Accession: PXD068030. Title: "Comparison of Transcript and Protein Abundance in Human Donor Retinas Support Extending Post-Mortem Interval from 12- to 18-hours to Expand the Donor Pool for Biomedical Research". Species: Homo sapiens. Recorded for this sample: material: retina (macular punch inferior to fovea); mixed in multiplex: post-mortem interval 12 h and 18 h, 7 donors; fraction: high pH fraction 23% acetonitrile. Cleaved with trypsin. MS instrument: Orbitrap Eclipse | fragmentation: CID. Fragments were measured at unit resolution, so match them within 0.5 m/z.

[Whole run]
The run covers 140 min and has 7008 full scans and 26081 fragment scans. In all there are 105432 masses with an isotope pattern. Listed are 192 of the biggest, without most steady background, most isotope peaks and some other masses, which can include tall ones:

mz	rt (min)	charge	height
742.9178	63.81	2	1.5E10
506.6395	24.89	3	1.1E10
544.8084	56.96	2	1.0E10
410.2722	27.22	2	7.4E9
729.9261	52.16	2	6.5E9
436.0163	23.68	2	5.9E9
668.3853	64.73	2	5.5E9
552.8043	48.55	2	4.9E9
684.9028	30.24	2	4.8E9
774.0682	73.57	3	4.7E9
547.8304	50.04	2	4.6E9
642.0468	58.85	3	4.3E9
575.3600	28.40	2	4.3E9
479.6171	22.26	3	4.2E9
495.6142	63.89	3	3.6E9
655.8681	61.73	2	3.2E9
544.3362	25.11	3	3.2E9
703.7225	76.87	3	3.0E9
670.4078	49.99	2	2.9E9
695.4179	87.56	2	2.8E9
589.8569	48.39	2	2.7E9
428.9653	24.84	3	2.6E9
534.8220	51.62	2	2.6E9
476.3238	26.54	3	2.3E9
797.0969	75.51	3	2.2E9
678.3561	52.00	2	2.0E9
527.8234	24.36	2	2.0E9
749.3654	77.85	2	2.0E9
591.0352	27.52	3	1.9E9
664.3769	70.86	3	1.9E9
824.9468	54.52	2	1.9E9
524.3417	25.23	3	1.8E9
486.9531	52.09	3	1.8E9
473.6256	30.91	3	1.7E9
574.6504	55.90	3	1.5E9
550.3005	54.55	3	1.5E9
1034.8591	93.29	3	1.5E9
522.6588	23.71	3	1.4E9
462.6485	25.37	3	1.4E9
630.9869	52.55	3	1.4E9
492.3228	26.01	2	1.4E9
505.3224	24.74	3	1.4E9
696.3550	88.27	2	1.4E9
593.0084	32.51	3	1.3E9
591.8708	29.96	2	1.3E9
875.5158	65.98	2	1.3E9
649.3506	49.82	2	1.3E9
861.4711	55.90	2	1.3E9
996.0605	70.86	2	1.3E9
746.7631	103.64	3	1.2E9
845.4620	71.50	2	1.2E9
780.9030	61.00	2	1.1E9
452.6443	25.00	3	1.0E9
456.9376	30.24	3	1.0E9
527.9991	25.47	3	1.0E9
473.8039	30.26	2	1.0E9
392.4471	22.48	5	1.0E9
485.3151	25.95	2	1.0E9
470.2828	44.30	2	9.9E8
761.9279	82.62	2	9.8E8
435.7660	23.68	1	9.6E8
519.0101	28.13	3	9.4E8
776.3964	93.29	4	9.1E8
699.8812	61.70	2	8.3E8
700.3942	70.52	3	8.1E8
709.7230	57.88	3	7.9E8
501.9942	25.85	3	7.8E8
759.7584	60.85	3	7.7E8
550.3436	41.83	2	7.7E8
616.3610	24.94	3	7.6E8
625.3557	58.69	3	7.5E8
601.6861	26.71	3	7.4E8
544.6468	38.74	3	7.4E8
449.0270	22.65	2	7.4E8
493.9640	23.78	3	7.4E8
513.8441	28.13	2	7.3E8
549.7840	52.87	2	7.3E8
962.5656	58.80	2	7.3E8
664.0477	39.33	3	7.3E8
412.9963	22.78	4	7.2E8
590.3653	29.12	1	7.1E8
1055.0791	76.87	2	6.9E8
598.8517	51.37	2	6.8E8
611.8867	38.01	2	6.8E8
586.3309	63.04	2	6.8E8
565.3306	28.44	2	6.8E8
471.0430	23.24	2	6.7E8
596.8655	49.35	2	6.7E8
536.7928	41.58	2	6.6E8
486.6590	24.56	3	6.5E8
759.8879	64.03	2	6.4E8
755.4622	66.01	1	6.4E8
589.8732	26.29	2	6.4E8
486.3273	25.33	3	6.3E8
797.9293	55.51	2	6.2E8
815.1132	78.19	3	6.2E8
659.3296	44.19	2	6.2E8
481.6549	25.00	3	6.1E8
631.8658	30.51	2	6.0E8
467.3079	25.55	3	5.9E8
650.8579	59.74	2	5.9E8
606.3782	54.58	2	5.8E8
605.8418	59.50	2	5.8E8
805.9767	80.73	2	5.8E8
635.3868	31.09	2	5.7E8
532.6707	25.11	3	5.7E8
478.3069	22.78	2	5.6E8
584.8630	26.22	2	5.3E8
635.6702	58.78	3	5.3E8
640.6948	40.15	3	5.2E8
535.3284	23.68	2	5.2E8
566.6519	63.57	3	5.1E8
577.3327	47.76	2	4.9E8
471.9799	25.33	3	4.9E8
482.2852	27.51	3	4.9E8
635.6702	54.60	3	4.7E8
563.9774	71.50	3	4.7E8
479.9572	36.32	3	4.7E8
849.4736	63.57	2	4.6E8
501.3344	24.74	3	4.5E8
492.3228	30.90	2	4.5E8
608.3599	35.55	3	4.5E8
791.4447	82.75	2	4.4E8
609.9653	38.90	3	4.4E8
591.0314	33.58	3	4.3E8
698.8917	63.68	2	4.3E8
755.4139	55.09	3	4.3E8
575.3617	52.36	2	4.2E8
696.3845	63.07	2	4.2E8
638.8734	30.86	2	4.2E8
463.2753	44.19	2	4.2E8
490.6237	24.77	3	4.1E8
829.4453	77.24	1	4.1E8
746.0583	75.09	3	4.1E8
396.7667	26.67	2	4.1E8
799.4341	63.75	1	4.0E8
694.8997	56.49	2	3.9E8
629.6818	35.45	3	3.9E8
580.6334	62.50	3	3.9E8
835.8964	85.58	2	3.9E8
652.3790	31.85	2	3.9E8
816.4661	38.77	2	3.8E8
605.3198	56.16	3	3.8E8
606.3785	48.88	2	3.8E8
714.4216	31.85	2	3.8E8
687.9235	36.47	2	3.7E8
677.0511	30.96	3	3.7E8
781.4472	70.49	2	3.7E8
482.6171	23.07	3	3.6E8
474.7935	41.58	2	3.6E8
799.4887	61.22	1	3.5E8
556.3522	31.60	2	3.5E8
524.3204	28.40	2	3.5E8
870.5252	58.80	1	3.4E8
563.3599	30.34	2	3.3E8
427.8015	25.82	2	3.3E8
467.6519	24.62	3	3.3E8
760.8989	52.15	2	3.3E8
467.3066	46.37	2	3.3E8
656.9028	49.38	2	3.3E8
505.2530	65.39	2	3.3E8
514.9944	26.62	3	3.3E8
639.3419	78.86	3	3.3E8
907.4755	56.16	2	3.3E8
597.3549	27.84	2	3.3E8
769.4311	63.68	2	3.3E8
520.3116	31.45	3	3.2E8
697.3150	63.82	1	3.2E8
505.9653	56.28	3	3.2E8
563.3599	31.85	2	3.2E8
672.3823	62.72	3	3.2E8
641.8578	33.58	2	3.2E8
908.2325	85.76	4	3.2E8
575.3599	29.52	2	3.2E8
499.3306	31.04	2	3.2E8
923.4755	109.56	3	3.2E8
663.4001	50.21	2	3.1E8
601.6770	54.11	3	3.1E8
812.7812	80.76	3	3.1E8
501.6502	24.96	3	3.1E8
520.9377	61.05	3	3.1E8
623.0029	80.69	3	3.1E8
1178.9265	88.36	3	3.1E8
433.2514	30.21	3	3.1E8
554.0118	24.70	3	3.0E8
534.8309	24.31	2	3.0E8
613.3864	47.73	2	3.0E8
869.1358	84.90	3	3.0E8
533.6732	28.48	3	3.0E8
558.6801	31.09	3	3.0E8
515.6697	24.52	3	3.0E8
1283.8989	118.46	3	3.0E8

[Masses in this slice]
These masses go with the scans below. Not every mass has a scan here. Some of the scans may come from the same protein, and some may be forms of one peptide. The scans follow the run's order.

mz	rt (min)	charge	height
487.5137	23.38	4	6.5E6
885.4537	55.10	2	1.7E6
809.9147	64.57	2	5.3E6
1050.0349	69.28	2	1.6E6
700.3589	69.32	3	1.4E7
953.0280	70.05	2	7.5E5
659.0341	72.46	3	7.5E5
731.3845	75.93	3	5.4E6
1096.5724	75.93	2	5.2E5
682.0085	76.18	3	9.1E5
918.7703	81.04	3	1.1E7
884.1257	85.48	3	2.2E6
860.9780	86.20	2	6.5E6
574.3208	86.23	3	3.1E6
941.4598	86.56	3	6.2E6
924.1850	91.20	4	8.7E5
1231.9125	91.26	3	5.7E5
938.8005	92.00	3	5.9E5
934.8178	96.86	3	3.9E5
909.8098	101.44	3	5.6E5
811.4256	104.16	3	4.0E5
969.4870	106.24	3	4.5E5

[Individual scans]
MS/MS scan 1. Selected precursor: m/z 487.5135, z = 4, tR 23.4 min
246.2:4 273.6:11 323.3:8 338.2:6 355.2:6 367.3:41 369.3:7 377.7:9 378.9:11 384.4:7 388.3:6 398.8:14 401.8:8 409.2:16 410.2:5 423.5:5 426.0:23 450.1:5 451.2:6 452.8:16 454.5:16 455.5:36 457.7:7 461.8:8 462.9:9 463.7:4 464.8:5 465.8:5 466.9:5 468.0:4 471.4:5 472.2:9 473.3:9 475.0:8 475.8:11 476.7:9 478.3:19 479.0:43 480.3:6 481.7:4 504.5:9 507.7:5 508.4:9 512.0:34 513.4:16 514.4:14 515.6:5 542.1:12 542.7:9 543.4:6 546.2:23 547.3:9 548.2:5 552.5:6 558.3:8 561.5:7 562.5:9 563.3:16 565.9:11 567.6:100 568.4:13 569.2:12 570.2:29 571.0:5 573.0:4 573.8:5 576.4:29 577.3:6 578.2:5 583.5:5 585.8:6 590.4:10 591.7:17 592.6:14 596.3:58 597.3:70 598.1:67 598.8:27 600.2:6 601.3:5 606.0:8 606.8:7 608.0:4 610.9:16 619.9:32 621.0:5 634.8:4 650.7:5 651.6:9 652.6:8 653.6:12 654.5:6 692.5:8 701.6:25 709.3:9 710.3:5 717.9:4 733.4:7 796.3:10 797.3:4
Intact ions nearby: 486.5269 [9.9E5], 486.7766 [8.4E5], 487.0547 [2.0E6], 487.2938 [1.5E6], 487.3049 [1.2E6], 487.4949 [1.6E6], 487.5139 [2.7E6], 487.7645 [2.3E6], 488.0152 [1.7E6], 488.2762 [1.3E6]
Peak annotations:
246.2,y2 +AR
409.2,y3 +Y
546.2,y4 +H
709.3,y5 +Y
796.3,y6 +S
398.8,y6²⁺
512.0,b4²⁺
576.4,b5²⁺ +E
619.9,b6²⁺ +S
701.6,b7²⁺ +Y
410.2,y3 M+1
547.3,y4 M+1
710.3,y5 M+1
797.3,y6 M+1
Best candidate: (+304.21)-K(+304.21)GNNESYHYAR - very strong, 99%
From: 1,4-alpha-glucan-branching enzyme (GBE1, Q04446)

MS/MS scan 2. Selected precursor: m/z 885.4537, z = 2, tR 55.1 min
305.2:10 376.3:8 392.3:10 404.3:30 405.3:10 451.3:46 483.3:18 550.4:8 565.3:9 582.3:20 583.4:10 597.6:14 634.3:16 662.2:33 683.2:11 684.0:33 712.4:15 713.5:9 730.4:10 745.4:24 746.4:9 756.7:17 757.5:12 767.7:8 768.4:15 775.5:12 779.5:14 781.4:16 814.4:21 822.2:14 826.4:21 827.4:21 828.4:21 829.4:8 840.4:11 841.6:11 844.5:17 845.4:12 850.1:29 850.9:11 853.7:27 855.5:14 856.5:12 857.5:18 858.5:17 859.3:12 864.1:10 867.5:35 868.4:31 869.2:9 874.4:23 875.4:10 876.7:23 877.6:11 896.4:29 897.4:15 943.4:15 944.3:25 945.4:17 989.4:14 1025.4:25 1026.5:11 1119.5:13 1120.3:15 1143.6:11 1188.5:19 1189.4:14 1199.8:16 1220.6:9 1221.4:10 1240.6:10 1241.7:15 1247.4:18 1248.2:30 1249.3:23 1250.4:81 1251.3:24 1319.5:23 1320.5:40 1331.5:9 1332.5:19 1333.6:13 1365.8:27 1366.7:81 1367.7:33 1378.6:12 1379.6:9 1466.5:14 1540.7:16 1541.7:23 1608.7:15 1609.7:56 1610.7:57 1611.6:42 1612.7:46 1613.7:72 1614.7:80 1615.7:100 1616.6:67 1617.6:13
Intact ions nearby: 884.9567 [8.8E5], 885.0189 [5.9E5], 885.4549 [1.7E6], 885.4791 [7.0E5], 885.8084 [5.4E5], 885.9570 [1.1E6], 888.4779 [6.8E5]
Peak annotations:
451.3,y1 +K(+304.21)
582.3,y2 +M
745.4,y3 +Y
874.4,y4 +E
989.4,y5 +D
1250.4,y7 +NF
1378.6,y8 +Q
392.3,b1 +(+304.21)-S
634.3,b3 +QN
781.4,b4 +F
896.4,b5 +D
1025.4,b6 +E
1188.5,b7 +Y
1319.5,b8 +M
565.3,y2-NH3
1119.5,y6-NH3
876.7,parent-H2O²⁺
583.4,y2 M+1
746.4,y3 M+1
875.4,y4 M+1
897.4,b5 M+1
1026.5,b6 M+1
1189.4,b7 M+1
1251.3,y7 M+1
1379.6,y8 M+1
Best candidate: (+304.21)-SQNFDEYMK(+304.21) - strong, 90%
From: Fatty acid-binding protein, brain (FABP7, O15540)

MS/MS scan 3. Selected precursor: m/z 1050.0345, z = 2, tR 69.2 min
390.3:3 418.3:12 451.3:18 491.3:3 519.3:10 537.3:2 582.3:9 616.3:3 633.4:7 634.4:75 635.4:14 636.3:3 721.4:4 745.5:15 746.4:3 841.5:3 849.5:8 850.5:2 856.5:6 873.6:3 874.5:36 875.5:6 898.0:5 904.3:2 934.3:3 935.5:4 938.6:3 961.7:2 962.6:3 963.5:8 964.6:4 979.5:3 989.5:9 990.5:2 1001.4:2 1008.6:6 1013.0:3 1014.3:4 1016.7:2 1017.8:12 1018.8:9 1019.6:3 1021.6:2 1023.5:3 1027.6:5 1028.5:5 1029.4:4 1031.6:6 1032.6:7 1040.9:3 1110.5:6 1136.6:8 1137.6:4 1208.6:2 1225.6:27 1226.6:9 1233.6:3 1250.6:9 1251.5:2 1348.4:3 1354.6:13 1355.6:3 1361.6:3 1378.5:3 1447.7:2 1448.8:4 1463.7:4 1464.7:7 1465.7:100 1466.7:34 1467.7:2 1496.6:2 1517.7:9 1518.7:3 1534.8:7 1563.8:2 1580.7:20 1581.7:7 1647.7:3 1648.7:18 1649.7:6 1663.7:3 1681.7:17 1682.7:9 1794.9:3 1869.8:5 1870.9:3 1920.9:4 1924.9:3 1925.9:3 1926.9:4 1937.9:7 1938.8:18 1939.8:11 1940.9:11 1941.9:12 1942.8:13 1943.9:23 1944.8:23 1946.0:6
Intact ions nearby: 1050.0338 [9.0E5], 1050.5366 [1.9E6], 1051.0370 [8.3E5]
Relative to scan 2, this peptide measures about 329.16 Da heavier. Recurring here: scan 2's y1, y2, y3, y4, y5 and y7. Shifted by that mass: scan 2's b1 to 721.4 (b4 here), b3 to 963.5 (b6 here), b4 to 1110.5 (b7 here), b5 to 1225.6 (b8 here), b6 to 1354.6 (b9 here).
Peak annotations:
451.3,y1 +K(+304.21)
582.3,y2 +M
745.5,y3 +Y
874.5,y4 +E
989.5,y5 +D
1136.6,y6 +F
1250.6,y7 +N
1465.7,y9 +SQ
1580.7,y10 +N(+0.98)
1681.7,y11 +T
841.5,y11²⁺
418.3,b1 +(+304.21)-L
519.3,b2 +T
634.4,b3 +N(+0.98)
721.4,b4 +S
849.5,b5 +Q
963.5,b6 +N
1110.5,b7 +F
1225.6,b8 +D
1354.6,b9 +E
1517.7,b10 +Y
1648.7,b11 +M
856.5,y4-H2O
1233.6,y7-NH3
1361.6,y8-NH3
1447.7,y9-H2O
1448.8,y9-NH3
1563.8,y10-NH3
1663.7,y11-H2O
616.3,b3-H2O
1208.6,b8-NH3
390.3,a1
491.3,a2
935.5,a6
635.4,b3 M+1
746.4,y3 M+1
850.5,b5 M+1
875.5,y4 M+1
964.6,b6 M+1
990.5,y5 M+1
1137.6,y6 M+1
1226.6,b8 M+1
1251.5,y7 M+1
1355.6,b9 M+1
1466.7,y9 M+1
1518.7,b10 M+1
1581.7,y10 M+1
1649.7,b11 M+1
1682.7,y11 M+1
Best candidate: (+304.21)-LTN(+0.98)SQNFDEYMK(+304.21) - very strong, 98%
From: Fatty acid-binding protein, brain (FABP7, O15540)

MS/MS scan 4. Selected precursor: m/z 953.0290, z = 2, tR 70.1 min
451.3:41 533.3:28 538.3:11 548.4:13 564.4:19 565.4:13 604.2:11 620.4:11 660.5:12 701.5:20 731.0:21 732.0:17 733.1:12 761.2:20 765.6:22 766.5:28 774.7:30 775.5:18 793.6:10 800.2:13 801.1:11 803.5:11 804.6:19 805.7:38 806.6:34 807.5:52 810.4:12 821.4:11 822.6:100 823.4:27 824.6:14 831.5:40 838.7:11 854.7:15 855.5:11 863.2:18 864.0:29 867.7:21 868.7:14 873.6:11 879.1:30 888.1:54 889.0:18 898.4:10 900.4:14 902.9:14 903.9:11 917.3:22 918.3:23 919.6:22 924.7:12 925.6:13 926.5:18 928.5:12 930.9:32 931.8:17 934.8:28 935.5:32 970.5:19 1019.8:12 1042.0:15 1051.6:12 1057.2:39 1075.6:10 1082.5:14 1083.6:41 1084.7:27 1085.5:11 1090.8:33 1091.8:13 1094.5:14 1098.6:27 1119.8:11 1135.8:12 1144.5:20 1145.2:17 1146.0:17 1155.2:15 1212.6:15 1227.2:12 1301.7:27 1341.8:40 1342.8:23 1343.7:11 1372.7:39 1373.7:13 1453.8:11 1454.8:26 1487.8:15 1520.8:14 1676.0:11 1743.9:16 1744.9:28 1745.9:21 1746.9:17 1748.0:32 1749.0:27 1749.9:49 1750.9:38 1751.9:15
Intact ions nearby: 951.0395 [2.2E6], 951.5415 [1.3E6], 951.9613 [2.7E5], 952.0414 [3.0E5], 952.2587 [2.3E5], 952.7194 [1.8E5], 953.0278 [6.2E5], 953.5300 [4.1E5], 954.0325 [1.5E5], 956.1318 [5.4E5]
Peak annotations:
451.3,y1 +K(+304.21)
564.4,y2 +L
807.5,y4 +NE
970.5,y5 +Y
1083.6,y6 +I
1372.7,y9 +SSD
1487.8,y10 +D
533.3,b2 +(+304.21)-LD
620.4,b3 +S
822.6,b5 +SD
935.5,b6 +I
1098.6,b7 +Y
1212.6,b8 +N
1341.8,b9 +E
1454.8,b10 +L
823.4,b5 M+1
1084.7,y6 M+1
1342.8,b9 M+1
1373.7,y9 M+1
Best candidate: (+304.21)-LDSSDIYNELK(+304.21) - very strong, 99%
From: Tripeptidyl-peptidase 2 (TPP2, P29144)

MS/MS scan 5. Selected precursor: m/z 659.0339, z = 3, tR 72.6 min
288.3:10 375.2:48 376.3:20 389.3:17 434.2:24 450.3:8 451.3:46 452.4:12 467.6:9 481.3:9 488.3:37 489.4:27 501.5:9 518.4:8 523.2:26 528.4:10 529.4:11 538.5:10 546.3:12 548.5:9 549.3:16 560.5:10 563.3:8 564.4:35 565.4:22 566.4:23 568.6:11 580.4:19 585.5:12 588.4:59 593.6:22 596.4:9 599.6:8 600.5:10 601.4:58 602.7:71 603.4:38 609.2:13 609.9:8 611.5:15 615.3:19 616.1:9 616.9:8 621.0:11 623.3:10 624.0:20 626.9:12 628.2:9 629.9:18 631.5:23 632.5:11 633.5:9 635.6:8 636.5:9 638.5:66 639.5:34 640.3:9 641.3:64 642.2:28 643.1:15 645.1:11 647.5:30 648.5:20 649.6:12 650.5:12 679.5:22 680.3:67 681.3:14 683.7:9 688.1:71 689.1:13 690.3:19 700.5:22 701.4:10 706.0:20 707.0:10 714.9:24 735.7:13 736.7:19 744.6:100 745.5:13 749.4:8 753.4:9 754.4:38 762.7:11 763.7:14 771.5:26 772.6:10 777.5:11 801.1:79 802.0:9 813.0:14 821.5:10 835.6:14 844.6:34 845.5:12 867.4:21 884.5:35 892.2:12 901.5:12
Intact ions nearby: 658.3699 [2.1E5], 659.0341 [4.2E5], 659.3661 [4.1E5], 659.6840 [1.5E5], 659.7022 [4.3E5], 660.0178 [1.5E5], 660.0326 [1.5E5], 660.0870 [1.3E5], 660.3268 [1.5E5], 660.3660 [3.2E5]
Peak annotations:
288.3,y2 +IR
375.2,y3 +S
488.3,y4 +L
601.4,y5 +L
700.5,y6 +V
771.5,y7 +A
706.0,y13²⁺
680.3,b3 +(+304.21)-LM(+15.99)D
538.5,b7²⁺
602.7,b8²⁺ +E
638.5,b9²⁺ +A
688.1,b10²⁺ +V
744.6,b11²⁺ +L
801.1,b12²⁺ +L
844.6,b13²⁺ +S
681.3,b3 M+1
701.4,y6 M+1
772.6,y7 M+1
Best candidate: (+304.21)-LM(+15.99)DPPSNEAVLLSIR - very strong, 99%
From: ATP-dependent DNA/RNA helicase DHX36 (DHX36, Q9H2U1)

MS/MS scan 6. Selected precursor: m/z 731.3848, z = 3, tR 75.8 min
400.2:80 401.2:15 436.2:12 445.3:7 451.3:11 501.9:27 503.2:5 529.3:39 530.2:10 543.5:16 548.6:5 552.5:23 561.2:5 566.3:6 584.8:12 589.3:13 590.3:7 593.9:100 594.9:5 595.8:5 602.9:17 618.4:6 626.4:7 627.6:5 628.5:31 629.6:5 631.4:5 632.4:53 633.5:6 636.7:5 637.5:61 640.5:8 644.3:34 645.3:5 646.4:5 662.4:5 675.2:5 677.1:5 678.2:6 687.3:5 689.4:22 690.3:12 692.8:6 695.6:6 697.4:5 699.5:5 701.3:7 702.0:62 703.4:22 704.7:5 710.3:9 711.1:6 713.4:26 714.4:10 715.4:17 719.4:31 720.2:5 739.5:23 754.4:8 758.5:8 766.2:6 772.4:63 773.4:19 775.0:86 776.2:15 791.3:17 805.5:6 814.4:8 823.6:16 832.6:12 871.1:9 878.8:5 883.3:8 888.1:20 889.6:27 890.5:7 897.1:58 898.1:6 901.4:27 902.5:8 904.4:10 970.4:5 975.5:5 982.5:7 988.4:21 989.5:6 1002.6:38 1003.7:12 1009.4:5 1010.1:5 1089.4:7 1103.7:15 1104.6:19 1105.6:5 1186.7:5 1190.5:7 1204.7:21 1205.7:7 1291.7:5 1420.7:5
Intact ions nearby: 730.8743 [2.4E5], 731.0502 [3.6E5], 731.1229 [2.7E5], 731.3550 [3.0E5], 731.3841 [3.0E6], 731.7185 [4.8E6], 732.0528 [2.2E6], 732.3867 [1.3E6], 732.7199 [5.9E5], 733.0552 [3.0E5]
Peak annotations:
400.2,y3 +PQR
529.3,y4 +E
644.3,y5 +D
715.4,y6 +A
772.4,y7 +G
901.4,y8 +E
451.3,y8²⁺
988.4,y9 +S
1089.4,y10 +T
1190.5,y11 +T
689.4,b4
889.6,b6 +SL
1002.6,b7 +L
1103.7,b8 +T
552.5,b8²⁺
1204.7,b9 +T
602.9,b9²⁺
1291.7,b10 +S
1420.7,b11 +E
739.5,b12²⁺ +G
775.0,b13²⁺ +A
832.6,b14²⁺ +D
897.1,b15²⁺ +E
626.4,y5-H2O
697.4,y6-H2O
754.4,y7-H2O
883.3,y8-H2O
970.4,y9-H2O
758.5,b5-H2O
1186.7,b9-H2O
593.9,b9-H2O²⁺
637.5,b10-H2O²⁺
702.0,b11-H2O²⁺
823.6,b14-H2O²⁺
888.1,b15-H2O²⁺
401.2,y3 M+1
530.2,y4 M+1
645.3,y5 M+1
690.3,b4 M+1
773.4,y7 M+1
890.5,b6 M+1
902.5,y8 M+1
989.5,y9 M+1
1003.7,b7 M+1
1205.7,b9 M+1
Best candidate: (+304.21)-DGLVSLLTTSEGADEPQR - very strong, 99%
From: Galactokinase (GALK1, P51570)

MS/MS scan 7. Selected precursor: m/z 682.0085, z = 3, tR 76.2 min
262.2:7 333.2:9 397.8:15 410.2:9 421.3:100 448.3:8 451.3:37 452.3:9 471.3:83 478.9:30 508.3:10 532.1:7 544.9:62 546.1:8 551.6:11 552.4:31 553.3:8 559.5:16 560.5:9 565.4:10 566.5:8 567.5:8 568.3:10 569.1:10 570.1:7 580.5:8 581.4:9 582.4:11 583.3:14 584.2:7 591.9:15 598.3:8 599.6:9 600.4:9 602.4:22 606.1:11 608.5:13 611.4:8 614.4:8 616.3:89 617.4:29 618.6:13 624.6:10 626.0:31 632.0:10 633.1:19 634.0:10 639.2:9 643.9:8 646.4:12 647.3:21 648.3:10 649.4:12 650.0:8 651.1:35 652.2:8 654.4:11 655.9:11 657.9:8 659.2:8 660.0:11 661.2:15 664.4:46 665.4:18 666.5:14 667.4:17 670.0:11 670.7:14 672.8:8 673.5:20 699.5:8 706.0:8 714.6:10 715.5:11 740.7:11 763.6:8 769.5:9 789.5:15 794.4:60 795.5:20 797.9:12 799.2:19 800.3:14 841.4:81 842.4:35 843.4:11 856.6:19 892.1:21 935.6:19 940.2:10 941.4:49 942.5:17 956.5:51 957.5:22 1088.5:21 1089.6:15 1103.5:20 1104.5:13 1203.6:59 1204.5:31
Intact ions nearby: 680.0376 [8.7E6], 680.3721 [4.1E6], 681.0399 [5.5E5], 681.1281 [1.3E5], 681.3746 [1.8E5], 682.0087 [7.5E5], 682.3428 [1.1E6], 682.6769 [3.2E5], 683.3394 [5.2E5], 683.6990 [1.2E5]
Peak annotations:
262.2,y2 +SR
333.2,y3 +A
448.3,y4 +D
616.3,y6 +PA
841.4,y8 +PQ
421.3,y8²⁺
956.5,y9 +D
478.9,y9²⁺
1103.5,y10 +F
552.4,y10²⁺
626.0,y11²⁺ +F
699.5,y12²⁺ +F
647.3,b4
794.4,b5 +F
941.4,b6 +F
1088.5,b7 +F
544.9,b7²⁺
1203.6,b8 +D
602.4,b8²⁺
651.1,b9²⁺ +P
856.6,b13²⁺
892.1,b14²⁺ +A
935.6,b15²⁺ +S
598.3,y6-H2O
706.0,b10-H2O²⁺
617.4,y6 M+1
648.3,b4 M+1
795.5,b5 M+1
842.4,y8 M+1
942.5,b6 M+1
957.5,y9 M+1
1089.6,b7 M+1
1104.5,y10 M+1
1204.5,b8 M+1
Best candidate: (+304.21)-VGGEFFFDPQPADASR - very strong, 99%
From: Oxidoreductase NAD-binding domain-containing protein 1 (OXNAD1, Q96HP4)

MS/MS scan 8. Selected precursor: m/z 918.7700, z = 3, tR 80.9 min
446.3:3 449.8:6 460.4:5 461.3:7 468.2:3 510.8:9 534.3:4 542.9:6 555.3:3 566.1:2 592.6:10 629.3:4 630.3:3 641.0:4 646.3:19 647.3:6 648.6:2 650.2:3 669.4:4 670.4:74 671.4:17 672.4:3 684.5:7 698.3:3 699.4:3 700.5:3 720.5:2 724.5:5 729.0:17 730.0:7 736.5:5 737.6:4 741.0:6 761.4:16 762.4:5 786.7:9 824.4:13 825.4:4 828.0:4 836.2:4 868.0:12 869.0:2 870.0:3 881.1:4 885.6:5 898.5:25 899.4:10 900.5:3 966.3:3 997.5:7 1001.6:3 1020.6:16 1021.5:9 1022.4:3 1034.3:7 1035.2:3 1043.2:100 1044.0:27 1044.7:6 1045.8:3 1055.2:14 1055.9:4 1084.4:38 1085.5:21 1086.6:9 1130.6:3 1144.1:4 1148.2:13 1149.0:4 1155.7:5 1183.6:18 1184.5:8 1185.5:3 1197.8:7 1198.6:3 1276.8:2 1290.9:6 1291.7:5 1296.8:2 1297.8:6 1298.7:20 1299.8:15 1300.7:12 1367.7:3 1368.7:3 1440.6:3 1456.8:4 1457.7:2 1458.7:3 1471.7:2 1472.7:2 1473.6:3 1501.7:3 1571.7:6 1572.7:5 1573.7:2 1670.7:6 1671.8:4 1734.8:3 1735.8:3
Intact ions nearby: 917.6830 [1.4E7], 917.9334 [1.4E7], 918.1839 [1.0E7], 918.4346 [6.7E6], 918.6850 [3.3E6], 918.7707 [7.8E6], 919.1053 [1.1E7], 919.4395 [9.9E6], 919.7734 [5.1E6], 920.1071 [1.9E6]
Peak annotations:
460.4,y3 +VWR
646.3,y5 +GE
761.4,y6 +D
898.5,y7 +H
1084.4,y8 +W
1183.6,y9 +V
1296.8,y10 +L
1456.8,y11 +C(+57.02)
729.0,y11²⁺
1734.8,y13 +YD
868.0,y13²⁺
1043.2,y17²⁺
1144.1,y19²⁺ +SD
468.2,b1 +(+304.21)-Y
555.3,b2 +S
670.4,b3 +D
824.4,b5 +PG
1020.6,b7 +PV
510.8,b7²⁺
1298.7,b9 +YD
1458.7,b10 +C(+57.02)
1670.7,b12 +LV
997.5,b14²⁺ +WH
1055.2,b15²⁺ +D
1148.2,b17²⁺ +GE
629.3,y5-NH3
592.6,y9²⁺ or b8²⁺
786.7,y12²⁺ or b11²⁺
647.3,y5 M+1
671.4,b3 M+1
762.4,y6 M+1
825.4,b5 M+1
899.4,y7 M+1
1021.5,b7 M+1
1085.5,y8 M+1
1184.5,y9 M+1
1299.8,b9 M+1
1457.7,y11 M+1
1671.8,b12 M+1
1735.8,y13 M+1
Best candidate: (+304.21)-YSDPGPVYDC(+57.02)LVWHDGEVWR - very strong, 99%
From: Tripeptidyl-peptidase 2 (TPP2, P29144)

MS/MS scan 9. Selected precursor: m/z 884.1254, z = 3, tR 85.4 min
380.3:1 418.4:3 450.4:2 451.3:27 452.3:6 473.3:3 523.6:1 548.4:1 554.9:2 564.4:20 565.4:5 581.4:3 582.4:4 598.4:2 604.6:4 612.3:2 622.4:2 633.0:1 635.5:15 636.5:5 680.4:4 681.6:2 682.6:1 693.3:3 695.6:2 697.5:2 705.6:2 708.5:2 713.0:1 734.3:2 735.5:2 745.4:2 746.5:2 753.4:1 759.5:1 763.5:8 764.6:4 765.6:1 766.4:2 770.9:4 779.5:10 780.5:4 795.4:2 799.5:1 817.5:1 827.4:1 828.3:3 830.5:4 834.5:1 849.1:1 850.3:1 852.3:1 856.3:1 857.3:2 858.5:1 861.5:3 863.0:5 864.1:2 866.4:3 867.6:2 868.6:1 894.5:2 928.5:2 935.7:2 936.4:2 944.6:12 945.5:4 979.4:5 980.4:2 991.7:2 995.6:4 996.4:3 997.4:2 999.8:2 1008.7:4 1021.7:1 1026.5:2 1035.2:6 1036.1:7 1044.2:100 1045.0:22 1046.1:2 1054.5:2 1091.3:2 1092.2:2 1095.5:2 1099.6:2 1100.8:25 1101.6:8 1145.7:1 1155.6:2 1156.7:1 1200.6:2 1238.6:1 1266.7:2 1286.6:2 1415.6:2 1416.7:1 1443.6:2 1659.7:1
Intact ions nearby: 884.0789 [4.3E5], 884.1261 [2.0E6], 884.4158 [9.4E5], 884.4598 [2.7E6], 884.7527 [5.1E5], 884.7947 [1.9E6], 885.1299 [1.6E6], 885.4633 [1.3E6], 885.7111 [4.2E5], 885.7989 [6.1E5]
Peak annotations:
451.3,y1 +K(+304.21)
564.4,y2 +L
635.5,y3 +A
763.5,y4 +Q
936.4,y13²⁺
418.4,b1 +(+304.21)-L
581.4,b2 +Y
680.4,b3 +V
779.5,b4 +V
894.5,b5 +D
995.6,b6 +T
1155.6,b7 +C(+57.02)
1286.6,b8 +M
1415.6,b9 +E
830.5,b11²⁺ +DE
944.6,b13²⁺ +DL
1008.7,b14²⁺ +Q
1044.2,b15²⁺ +A
1100.8,b16²⁺ +L
745.4,y4-H2O
452.3,y1 M+1
565.4,y2 M+1
636.5,y3 M+1
681.6,b3 M+1
764.6,y4 M+1
780.5,b4 M+1
1156.7,b7 M+1
1416.7,b9 M+1
Best candidate: (+304.21)-LYVVDTC(+57.02)MEDEDLQALK(+304.21) - very strong, 99%
From: Protein transport protein Sec23A (SEC23A, Q15436)

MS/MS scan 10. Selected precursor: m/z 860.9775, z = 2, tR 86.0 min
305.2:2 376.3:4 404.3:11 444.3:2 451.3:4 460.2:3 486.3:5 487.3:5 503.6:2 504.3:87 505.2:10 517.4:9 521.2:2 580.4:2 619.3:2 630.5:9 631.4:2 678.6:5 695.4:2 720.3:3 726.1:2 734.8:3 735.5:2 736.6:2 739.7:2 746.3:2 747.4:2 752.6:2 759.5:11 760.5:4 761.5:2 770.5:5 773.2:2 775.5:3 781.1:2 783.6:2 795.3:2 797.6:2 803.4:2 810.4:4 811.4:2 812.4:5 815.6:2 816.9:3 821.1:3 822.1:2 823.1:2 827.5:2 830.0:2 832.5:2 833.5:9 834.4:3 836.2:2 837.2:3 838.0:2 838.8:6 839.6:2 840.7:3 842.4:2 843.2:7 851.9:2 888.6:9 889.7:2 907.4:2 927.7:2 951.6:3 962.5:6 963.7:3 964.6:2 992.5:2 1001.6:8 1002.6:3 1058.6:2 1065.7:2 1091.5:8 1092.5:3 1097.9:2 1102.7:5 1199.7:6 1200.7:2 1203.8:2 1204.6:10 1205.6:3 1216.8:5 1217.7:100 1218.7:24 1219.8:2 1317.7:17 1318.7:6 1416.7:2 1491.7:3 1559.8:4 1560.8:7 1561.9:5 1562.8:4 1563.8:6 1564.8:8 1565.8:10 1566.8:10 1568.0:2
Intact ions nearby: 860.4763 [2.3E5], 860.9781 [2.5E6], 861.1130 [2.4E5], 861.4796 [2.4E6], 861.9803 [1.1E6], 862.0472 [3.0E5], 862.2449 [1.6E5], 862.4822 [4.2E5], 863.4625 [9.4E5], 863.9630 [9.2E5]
Peak annotations:
504.3,y4
619.3,y5 +D
720.3,y6 +T
833.5,y7 +L
962.5,y8 +E
1091.5,y9 +E
1204.6,y10 +L
1317.7,y11 +L
404.3,b1 +(+304.21)-V
517.4,b2 +L
630.5,b3 +L
759.5,b4 +E
888.6,b5 +E
1001.6,b6 +L
1102.7,b7 +T
1217.7,b8 +D
486.3,y4-H2O
1199.7,b8-H2O
376.3,a1
505.2,y4 M+1
631.4,b3 M+1
760.5,b4 M+1
834.4,y7 M+1
889.7,b5 M+1
963.7,y8 M+1
1002.6,b6 M+1
1092.5,y9 M+1
1200.7,b8-H2O M+1
1205.6,y10 M+1
1218.7,b8 M+1
1318.7,y11 M+1
Best candidate: (+304.21)-VLLEELTDPTMR - very strong, 99%
From: Ankyrin repeat and SAM domain-containing protein 1A (ANKS1A, Q92625)

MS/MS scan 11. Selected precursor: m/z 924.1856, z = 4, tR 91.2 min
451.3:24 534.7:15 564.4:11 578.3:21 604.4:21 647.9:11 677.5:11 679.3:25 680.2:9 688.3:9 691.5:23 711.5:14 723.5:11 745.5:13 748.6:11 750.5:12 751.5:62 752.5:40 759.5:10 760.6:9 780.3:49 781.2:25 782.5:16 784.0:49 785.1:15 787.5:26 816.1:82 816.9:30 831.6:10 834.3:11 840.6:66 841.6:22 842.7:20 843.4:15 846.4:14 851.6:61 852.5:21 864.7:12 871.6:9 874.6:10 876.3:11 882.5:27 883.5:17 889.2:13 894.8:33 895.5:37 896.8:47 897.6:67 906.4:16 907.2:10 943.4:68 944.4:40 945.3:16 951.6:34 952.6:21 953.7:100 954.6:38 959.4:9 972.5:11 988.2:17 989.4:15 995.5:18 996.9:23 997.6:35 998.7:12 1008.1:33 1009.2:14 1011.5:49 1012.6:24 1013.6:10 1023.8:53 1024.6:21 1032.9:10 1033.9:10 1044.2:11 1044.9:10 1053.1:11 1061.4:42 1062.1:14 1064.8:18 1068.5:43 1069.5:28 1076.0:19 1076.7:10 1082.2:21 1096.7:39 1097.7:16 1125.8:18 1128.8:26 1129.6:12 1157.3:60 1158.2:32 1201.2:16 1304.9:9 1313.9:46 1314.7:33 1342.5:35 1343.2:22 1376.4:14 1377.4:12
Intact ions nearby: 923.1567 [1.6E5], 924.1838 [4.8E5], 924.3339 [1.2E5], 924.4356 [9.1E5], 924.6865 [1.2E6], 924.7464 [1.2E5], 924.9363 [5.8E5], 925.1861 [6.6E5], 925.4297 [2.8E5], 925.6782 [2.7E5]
Peak annotations:
578.3,y4
679.3,y5 +T
780.3,y6 +T
943.4,y7 +Y
787.5,y13²⁺
816.1,y14²⁺ +G
851.6,y15²⁺ +A
894.8,y16²⁺ +S
951.6,y17²⁺ +I
1008.1,y18²⁺ +L
1128.8,y21²⁺ +GAI
1157.3,y22²⁺ +G
1313.9,y25²⁺ +PES
1342.5,y26²⁺ +G
604.4,b3 +(+304.21)-DLA
751.5,b4 +F
882.5,b5 +M
1011.5,b6 +E
1068.5,b7 +G
953.7,b16²⁺
1061.4,b19²⁺ +SAG
1096.7,b20²⁺ +A
1376.4,b25²⁺
1023.8,b18-H2O²⁺
723.5,a4 or y11²⁺
680.2,y5 M+1
752.5,b4 M+1
781.2,y6 M+1
883.5,b5 M+1
944.4,y7 M+1
1012.6,b6 M+1
1069.5,b7 M+1
Best candidate: (+304.21)-DLAFMEGPESGGAILISAGAGDC(+57.02)NIYTTDC(+57.02)QR - very strong, 99%
From: WD repeat-containing protein 47 (WDR47, O94967)

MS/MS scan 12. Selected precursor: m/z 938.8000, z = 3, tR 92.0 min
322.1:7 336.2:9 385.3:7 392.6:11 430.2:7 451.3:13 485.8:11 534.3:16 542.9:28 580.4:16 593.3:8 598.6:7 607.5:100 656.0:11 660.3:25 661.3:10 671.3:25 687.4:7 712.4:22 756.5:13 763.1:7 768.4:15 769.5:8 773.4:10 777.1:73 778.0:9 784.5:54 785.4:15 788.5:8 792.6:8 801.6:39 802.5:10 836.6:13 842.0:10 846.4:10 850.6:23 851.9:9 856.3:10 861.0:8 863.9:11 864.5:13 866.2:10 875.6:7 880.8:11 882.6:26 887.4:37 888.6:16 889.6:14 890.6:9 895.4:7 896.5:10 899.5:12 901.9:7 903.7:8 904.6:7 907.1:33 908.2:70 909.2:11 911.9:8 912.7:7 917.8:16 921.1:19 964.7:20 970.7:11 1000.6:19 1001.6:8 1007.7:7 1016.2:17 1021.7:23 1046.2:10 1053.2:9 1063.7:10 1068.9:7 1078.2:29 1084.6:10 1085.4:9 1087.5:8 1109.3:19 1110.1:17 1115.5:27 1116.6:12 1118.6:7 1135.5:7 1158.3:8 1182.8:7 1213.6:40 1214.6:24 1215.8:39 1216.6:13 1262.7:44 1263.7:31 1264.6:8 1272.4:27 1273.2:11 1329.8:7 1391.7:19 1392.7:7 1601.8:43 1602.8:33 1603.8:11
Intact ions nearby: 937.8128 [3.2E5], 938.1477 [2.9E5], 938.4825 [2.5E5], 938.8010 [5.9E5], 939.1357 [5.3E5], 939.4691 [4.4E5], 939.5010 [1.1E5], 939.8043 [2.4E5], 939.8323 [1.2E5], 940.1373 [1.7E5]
Peak annotations:
385.3,y3 +LPR
660.3,y5 +C(+57.02)D
773.4,y6 +I
887.4,y7 +N
1000.6,y8 +I
1115.5,y9 +D
1262.7,y10 +F
1391.7,y11 +E
1601.8,y13 +PL
801.6,y13²⁺
866.2,y14²⁺ +E
1016.2,y16²⁺ +WN
534.3,b2 +(+304.21)-ND
671.3,b3 +H
336.2,b3²⁺
784.5,b4 +I
970.7,b5 +W
485.8,b5²⁺
1084.6,b6 +N
542.9,b6²⁺
1213.6,b7 +E
607.5,b7²⁺
656.0,b8²⁺ +P
712.4,b9²⁺ +L
777.1,b10²⁺ +E
850.6,b11²⁺ +F
908.2,b12²⁺ +D
964.7,b13²⁺ +I
1021.7,b14²⁺ +N
1078.2,b15²⁺ +I
1158.3,b16²⁺ +C(+57.02)
1215.8,b17²⁺ +D
1272.4,b18²⁺ +L
687.4,y11-H2O²⁺
1063.7,y17-H2O²⁺
661.3,y5 M+1
785.4,b4 M+1
888.6,y7 M+1
1001.6,y8 M+1
1116.6,y9 M+1
1214.6,b7 M+1
1263.7,y10 M+1
1392.7,y11 M+1
1602.8,y13 M+1
Best candidate: (+304.21)-NDHIWNEPLEFDINIC(+57.02)DLPR - very strong, 99%
From: Phosphatidylinositol 4,5-bisphosphate 3-kinase catalytic subunit beta isoform (PIK3CB, P42338)

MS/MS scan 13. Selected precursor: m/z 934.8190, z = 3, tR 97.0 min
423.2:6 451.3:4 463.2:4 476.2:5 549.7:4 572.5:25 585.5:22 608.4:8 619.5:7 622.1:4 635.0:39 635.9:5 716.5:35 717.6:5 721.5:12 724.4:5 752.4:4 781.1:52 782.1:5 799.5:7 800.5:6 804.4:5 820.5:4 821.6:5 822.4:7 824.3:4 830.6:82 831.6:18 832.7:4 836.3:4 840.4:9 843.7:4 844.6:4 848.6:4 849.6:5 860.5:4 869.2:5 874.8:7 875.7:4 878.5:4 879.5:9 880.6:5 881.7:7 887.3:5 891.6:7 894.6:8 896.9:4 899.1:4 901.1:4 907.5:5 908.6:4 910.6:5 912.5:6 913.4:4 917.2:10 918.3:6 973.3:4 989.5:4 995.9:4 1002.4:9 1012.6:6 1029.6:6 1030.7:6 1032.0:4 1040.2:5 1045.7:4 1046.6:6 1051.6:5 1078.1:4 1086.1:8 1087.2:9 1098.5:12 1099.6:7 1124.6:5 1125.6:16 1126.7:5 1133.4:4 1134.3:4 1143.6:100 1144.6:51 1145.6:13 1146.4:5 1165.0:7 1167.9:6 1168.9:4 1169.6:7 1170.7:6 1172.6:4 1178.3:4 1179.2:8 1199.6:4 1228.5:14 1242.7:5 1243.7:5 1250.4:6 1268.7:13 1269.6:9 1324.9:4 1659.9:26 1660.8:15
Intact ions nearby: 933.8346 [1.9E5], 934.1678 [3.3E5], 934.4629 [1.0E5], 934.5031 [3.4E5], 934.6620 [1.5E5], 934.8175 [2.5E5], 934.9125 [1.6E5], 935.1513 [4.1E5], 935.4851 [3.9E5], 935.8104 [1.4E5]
Peak annotations:
423.2,y4
608.4,y6 +GQ
820.5,y8 +LV
1046.6,y10 +PE
1143.6,y11 +P
572.5,y11²⁺
1242.7,y12 +V
894.6,b5
1098.5,b7 +GF
1169.6,b8 +A
585.5,b8²⁺
1268.7,b9 +V
635.0,b9²⁺
716.5,b10²⁺ +Y
781.1,b11²⁺ +E
1659.9,b12 +V
830.6,b12²⁺
1125.6,y11-H2O
1099.6,b7 M+1
1144.6,y11 M+1
1243.7,y12 M+1
1269.6,b9 M+1
1660.8,b12 M+1
Best candidate: (+304.21)-DMETIGFAVYEVPPELVGQPAVH - very strong, 98%
From: Calpain-1 catalytic subunit (CAPN1, P07384)

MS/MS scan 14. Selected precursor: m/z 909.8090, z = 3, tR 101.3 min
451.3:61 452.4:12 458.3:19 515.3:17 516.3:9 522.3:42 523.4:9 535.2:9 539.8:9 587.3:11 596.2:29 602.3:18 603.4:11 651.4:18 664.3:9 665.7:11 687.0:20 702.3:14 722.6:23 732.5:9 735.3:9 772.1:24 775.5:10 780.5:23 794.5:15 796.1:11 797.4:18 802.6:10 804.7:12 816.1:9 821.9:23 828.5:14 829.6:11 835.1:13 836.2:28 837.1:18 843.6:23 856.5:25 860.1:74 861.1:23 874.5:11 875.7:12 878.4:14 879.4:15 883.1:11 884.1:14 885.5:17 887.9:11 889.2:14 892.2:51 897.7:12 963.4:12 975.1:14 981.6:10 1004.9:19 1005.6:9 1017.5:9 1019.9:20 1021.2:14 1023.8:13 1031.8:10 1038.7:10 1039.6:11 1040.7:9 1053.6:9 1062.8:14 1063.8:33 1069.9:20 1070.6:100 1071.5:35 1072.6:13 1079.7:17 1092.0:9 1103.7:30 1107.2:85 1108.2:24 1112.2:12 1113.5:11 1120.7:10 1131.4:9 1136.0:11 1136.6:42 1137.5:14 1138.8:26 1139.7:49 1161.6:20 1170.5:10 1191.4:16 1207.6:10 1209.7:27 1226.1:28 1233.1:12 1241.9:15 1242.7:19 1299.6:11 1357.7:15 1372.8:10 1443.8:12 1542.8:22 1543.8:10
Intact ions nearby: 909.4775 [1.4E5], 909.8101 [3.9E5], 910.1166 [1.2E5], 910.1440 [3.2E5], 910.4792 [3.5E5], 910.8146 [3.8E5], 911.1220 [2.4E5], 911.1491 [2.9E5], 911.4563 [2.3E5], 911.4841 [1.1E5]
Peak annotations:
451.3,y1 +K(+304.21)
522.3,y2 +A
651.4,y3 +E
780.5,y4 +E
1070.6,b6
1443.8,b9 +PYI
722.6,b9²⁺
1542.8,b10 +V
1103.7,b15²⁺
772.1,b10²⁺ or y10-H2O²⁺
1138.8,y16²⁺ or b16²⁺
452.4,y1 M+1
523.4,y2 M+1
1071.5,b6 M+1
1543.8,b10 M+1
Best candidate: (+304.21)-M(+15.99)VNELYPYIVEFEEEAK(+304.21) - very strong, 99%
From: Aprataxin (APTX, Q7Z2E3)

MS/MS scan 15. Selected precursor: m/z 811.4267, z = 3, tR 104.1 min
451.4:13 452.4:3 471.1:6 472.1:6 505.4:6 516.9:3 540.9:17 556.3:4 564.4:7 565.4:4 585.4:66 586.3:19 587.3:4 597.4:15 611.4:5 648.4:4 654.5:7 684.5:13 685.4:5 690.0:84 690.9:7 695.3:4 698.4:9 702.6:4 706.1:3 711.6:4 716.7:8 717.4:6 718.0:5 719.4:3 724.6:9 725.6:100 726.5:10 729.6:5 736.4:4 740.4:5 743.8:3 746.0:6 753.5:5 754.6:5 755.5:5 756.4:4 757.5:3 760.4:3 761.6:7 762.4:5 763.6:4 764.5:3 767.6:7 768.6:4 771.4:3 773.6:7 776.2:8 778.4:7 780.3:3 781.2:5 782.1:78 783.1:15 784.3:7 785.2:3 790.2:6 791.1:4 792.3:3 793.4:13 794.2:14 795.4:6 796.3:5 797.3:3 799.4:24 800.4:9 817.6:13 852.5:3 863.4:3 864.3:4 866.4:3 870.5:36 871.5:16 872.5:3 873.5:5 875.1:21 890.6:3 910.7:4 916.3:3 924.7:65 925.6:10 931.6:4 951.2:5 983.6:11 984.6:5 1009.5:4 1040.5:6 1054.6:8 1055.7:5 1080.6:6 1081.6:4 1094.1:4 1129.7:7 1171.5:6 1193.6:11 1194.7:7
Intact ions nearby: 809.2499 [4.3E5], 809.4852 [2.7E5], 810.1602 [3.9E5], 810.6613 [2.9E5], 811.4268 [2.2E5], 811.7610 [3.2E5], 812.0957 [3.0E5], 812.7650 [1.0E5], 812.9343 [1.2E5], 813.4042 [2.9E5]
Peak annotations:
585.4,y5
684.5,y6 +V
799.4,y7 +D
870.5,y8 +A
983.6,y9 +L
1054.6,y10 +A
1009.5,b6
1080.6,b7 +A
540.9,b7²⁺
1193.6,b8 +L
597.4,b8²⁺
690.0,b10²⁺ +NA
725.6,b11²⁺ +A
782.1,b12²⁺ +L
817.6,b13²⁺ +A
875.1,b14²⁺ +D
924.7,b15²⁺ +V
716.7,b11-H2O²⁺
586.3,y5 M+1
685.4,y6 M+1
800.4,y7 M+1
871.5,y8 M+1
984.6,y9 M+1
1055.7,y10 M+1
1081.6,b7 M+1
1194.7,b8 M+1
Best candidate: (+304.21)-PEDYEAALNAALADVPELAR - very strong, 99%
From: 1,4-alpha-glucan-branching enzyme (GBE1, Q04446)

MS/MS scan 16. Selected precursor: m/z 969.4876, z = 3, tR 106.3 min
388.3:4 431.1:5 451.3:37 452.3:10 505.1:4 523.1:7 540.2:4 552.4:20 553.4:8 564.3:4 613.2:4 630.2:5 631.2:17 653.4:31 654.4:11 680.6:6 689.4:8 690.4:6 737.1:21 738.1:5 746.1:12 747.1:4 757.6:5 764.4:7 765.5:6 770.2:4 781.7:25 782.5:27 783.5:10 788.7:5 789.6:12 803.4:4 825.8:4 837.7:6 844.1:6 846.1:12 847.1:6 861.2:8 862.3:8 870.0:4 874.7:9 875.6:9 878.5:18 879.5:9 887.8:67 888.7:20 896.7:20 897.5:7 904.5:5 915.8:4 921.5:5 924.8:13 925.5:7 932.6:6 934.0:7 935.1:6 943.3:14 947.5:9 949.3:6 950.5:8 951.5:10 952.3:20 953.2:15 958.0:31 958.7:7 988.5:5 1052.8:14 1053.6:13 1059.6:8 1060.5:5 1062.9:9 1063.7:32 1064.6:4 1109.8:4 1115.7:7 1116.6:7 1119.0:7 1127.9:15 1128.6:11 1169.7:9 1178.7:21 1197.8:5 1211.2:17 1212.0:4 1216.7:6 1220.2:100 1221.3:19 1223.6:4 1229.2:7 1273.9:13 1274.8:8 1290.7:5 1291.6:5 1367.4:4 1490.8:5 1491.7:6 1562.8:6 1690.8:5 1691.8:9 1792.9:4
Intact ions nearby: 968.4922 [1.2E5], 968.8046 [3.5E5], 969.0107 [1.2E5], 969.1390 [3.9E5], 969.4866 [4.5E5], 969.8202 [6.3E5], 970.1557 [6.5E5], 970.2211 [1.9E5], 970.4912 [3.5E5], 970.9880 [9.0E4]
Peak annotations:
451.3,y1 +K(+304.21)
552.4,y2 +T
653.4,y3 +T
782.5,y4 +E
1115.7,y6 +FW
1216.7,y7 +T
878.5,b5
1290.7,b9
689.4,b10²⁺ +S
1490.8,b11 +L
746.1,b11²⁺
781.7,b12²⁺ +A
1690.8,b13 +E
846.1,b13²⁺
896.7,b14²⁺ +T
1062.9,b16²⁺ +FW
1127.9,b17²⁺ +E
764.4,y4-H2O
950.5,y5-H2O
951.5,y5-NH3
947.5,b6-H2O
737.1,b11-H2O²⁺
887.8,b14-H2O²⁺
452.3,y1 M+1
553.4,y2 M+1
654.4,y3 M+1
783.5,y4 M+1
879.5,b5 M+1
1491.7,b11 M+1
Best candidate: (+304.21)-EEEGESPLDSLAETFWETTK(+304.21) - strong, 90%
From: Tripeptidyl-peptidase 2 (TPP2, P29144)

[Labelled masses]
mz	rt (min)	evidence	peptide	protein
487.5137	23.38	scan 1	(+304.21)-K(+304.21)GNNESYHYAR	GBE1
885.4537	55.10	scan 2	(+304.21)-SQNFDEYMK(+304.21)	FABP7
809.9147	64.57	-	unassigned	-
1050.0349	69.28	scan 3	(+304.21)-LTN(+0.98)SQNFDEYMK(+304.21)	FABP7
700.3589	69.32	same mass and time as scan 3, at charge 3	(+304.21)-LTN(+0.98)SQNFDEYMK(+304.21)	FABP7
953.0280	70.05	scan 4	(+304.21)-LDSSDIYNELK(+304.21)	TPP2
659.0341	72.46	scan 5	(+304.21)-LM(+15.99)DPPSNEAVLLSIR	DHX36
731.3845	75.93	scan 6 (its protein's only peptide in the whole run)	(+304.21)-DGLVSLLTTSEGADEPQR	GALK1 (rests on one peptide)
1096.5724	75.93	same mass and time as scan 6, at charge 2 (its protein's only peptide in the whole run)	(+304.21)-DGLVSLLTTSEGADEPQR	GALK1 (rests on one peptide)
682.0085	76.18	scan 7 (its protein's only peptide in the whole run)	(+304.21)-VGGEFFFDPQPADASR	OXNAD1 (rests on one peptide)
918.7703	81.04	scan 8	(+304.21)-YSDPGPVYDC(+57.02)LVWHDGEVWR	TPP2
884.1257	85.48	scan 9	(+304.21)-LYVVDTC(+57.02)MEDEDLQALK(+304.21)	SEC23A
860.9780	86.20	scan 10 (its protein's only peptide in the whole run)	(+304.21)-VLLEELTDPTMR	ANKS1A (rests on one peptide)
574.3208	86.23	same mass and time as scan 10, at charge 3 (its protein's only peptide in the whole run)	(+304.21)-VLLEELTDPTMR	ANKS1A (rests on one peptide)
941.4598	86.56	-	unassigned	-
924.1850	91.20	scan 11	(+304.21)-DLAFMEGPESGGAILISAGAGDC(+57.02)NIYTTDC(+57.02)QR	WDR47
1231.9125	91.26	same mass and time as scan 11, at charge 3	(+304.21)-DLAFMEGPESGGAILISAGAGDC(+57.02)NIYTTDC(+57.02)QR	WDR47
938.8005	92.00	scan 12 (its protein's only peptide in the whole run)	(+304.21)-NDHIWNEPLEFDINIC(+57.02)DLPR	PIK3CB (rests on one peptide)
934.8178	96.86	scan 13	(+304.21)-DMETIGFAVYEVPPELVGQPAVH	CAPN1
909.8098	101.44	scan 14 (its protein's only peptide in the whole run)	(+304.21)-M(+15.99)VNELYPYIVEFEEEAK(+304.21)	APTX (rests on one peptide)
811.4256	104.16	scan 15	(+304.21)-PEDYEAALNAALADVPELAR	GBE1
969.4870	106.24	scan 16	(+304.21)-EEEGESPLDSLAETFWETTK(+304.21)	TPP2

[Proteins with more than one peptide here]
- Scans 1 and 15: 2 peptides of 1,4-alpha-glucan-branching enzyme (GBE1, Q04446). These scans cover residues 11-30 and 554-564 of its 702 residues.
- Scans 2 and 3: 2 peptides of Fatty acid-binding protein, brain (FABP7, O15540). These scans cover residues 11-22 of its 132 residues.
- Scans 4, 8 and 16: 3 peptides of Tripeptidyl-peptidase 2 (TPP2, P29144). These scans cover residues 188-207, 1036-1046 and 1153-1172 of its 1249 residues.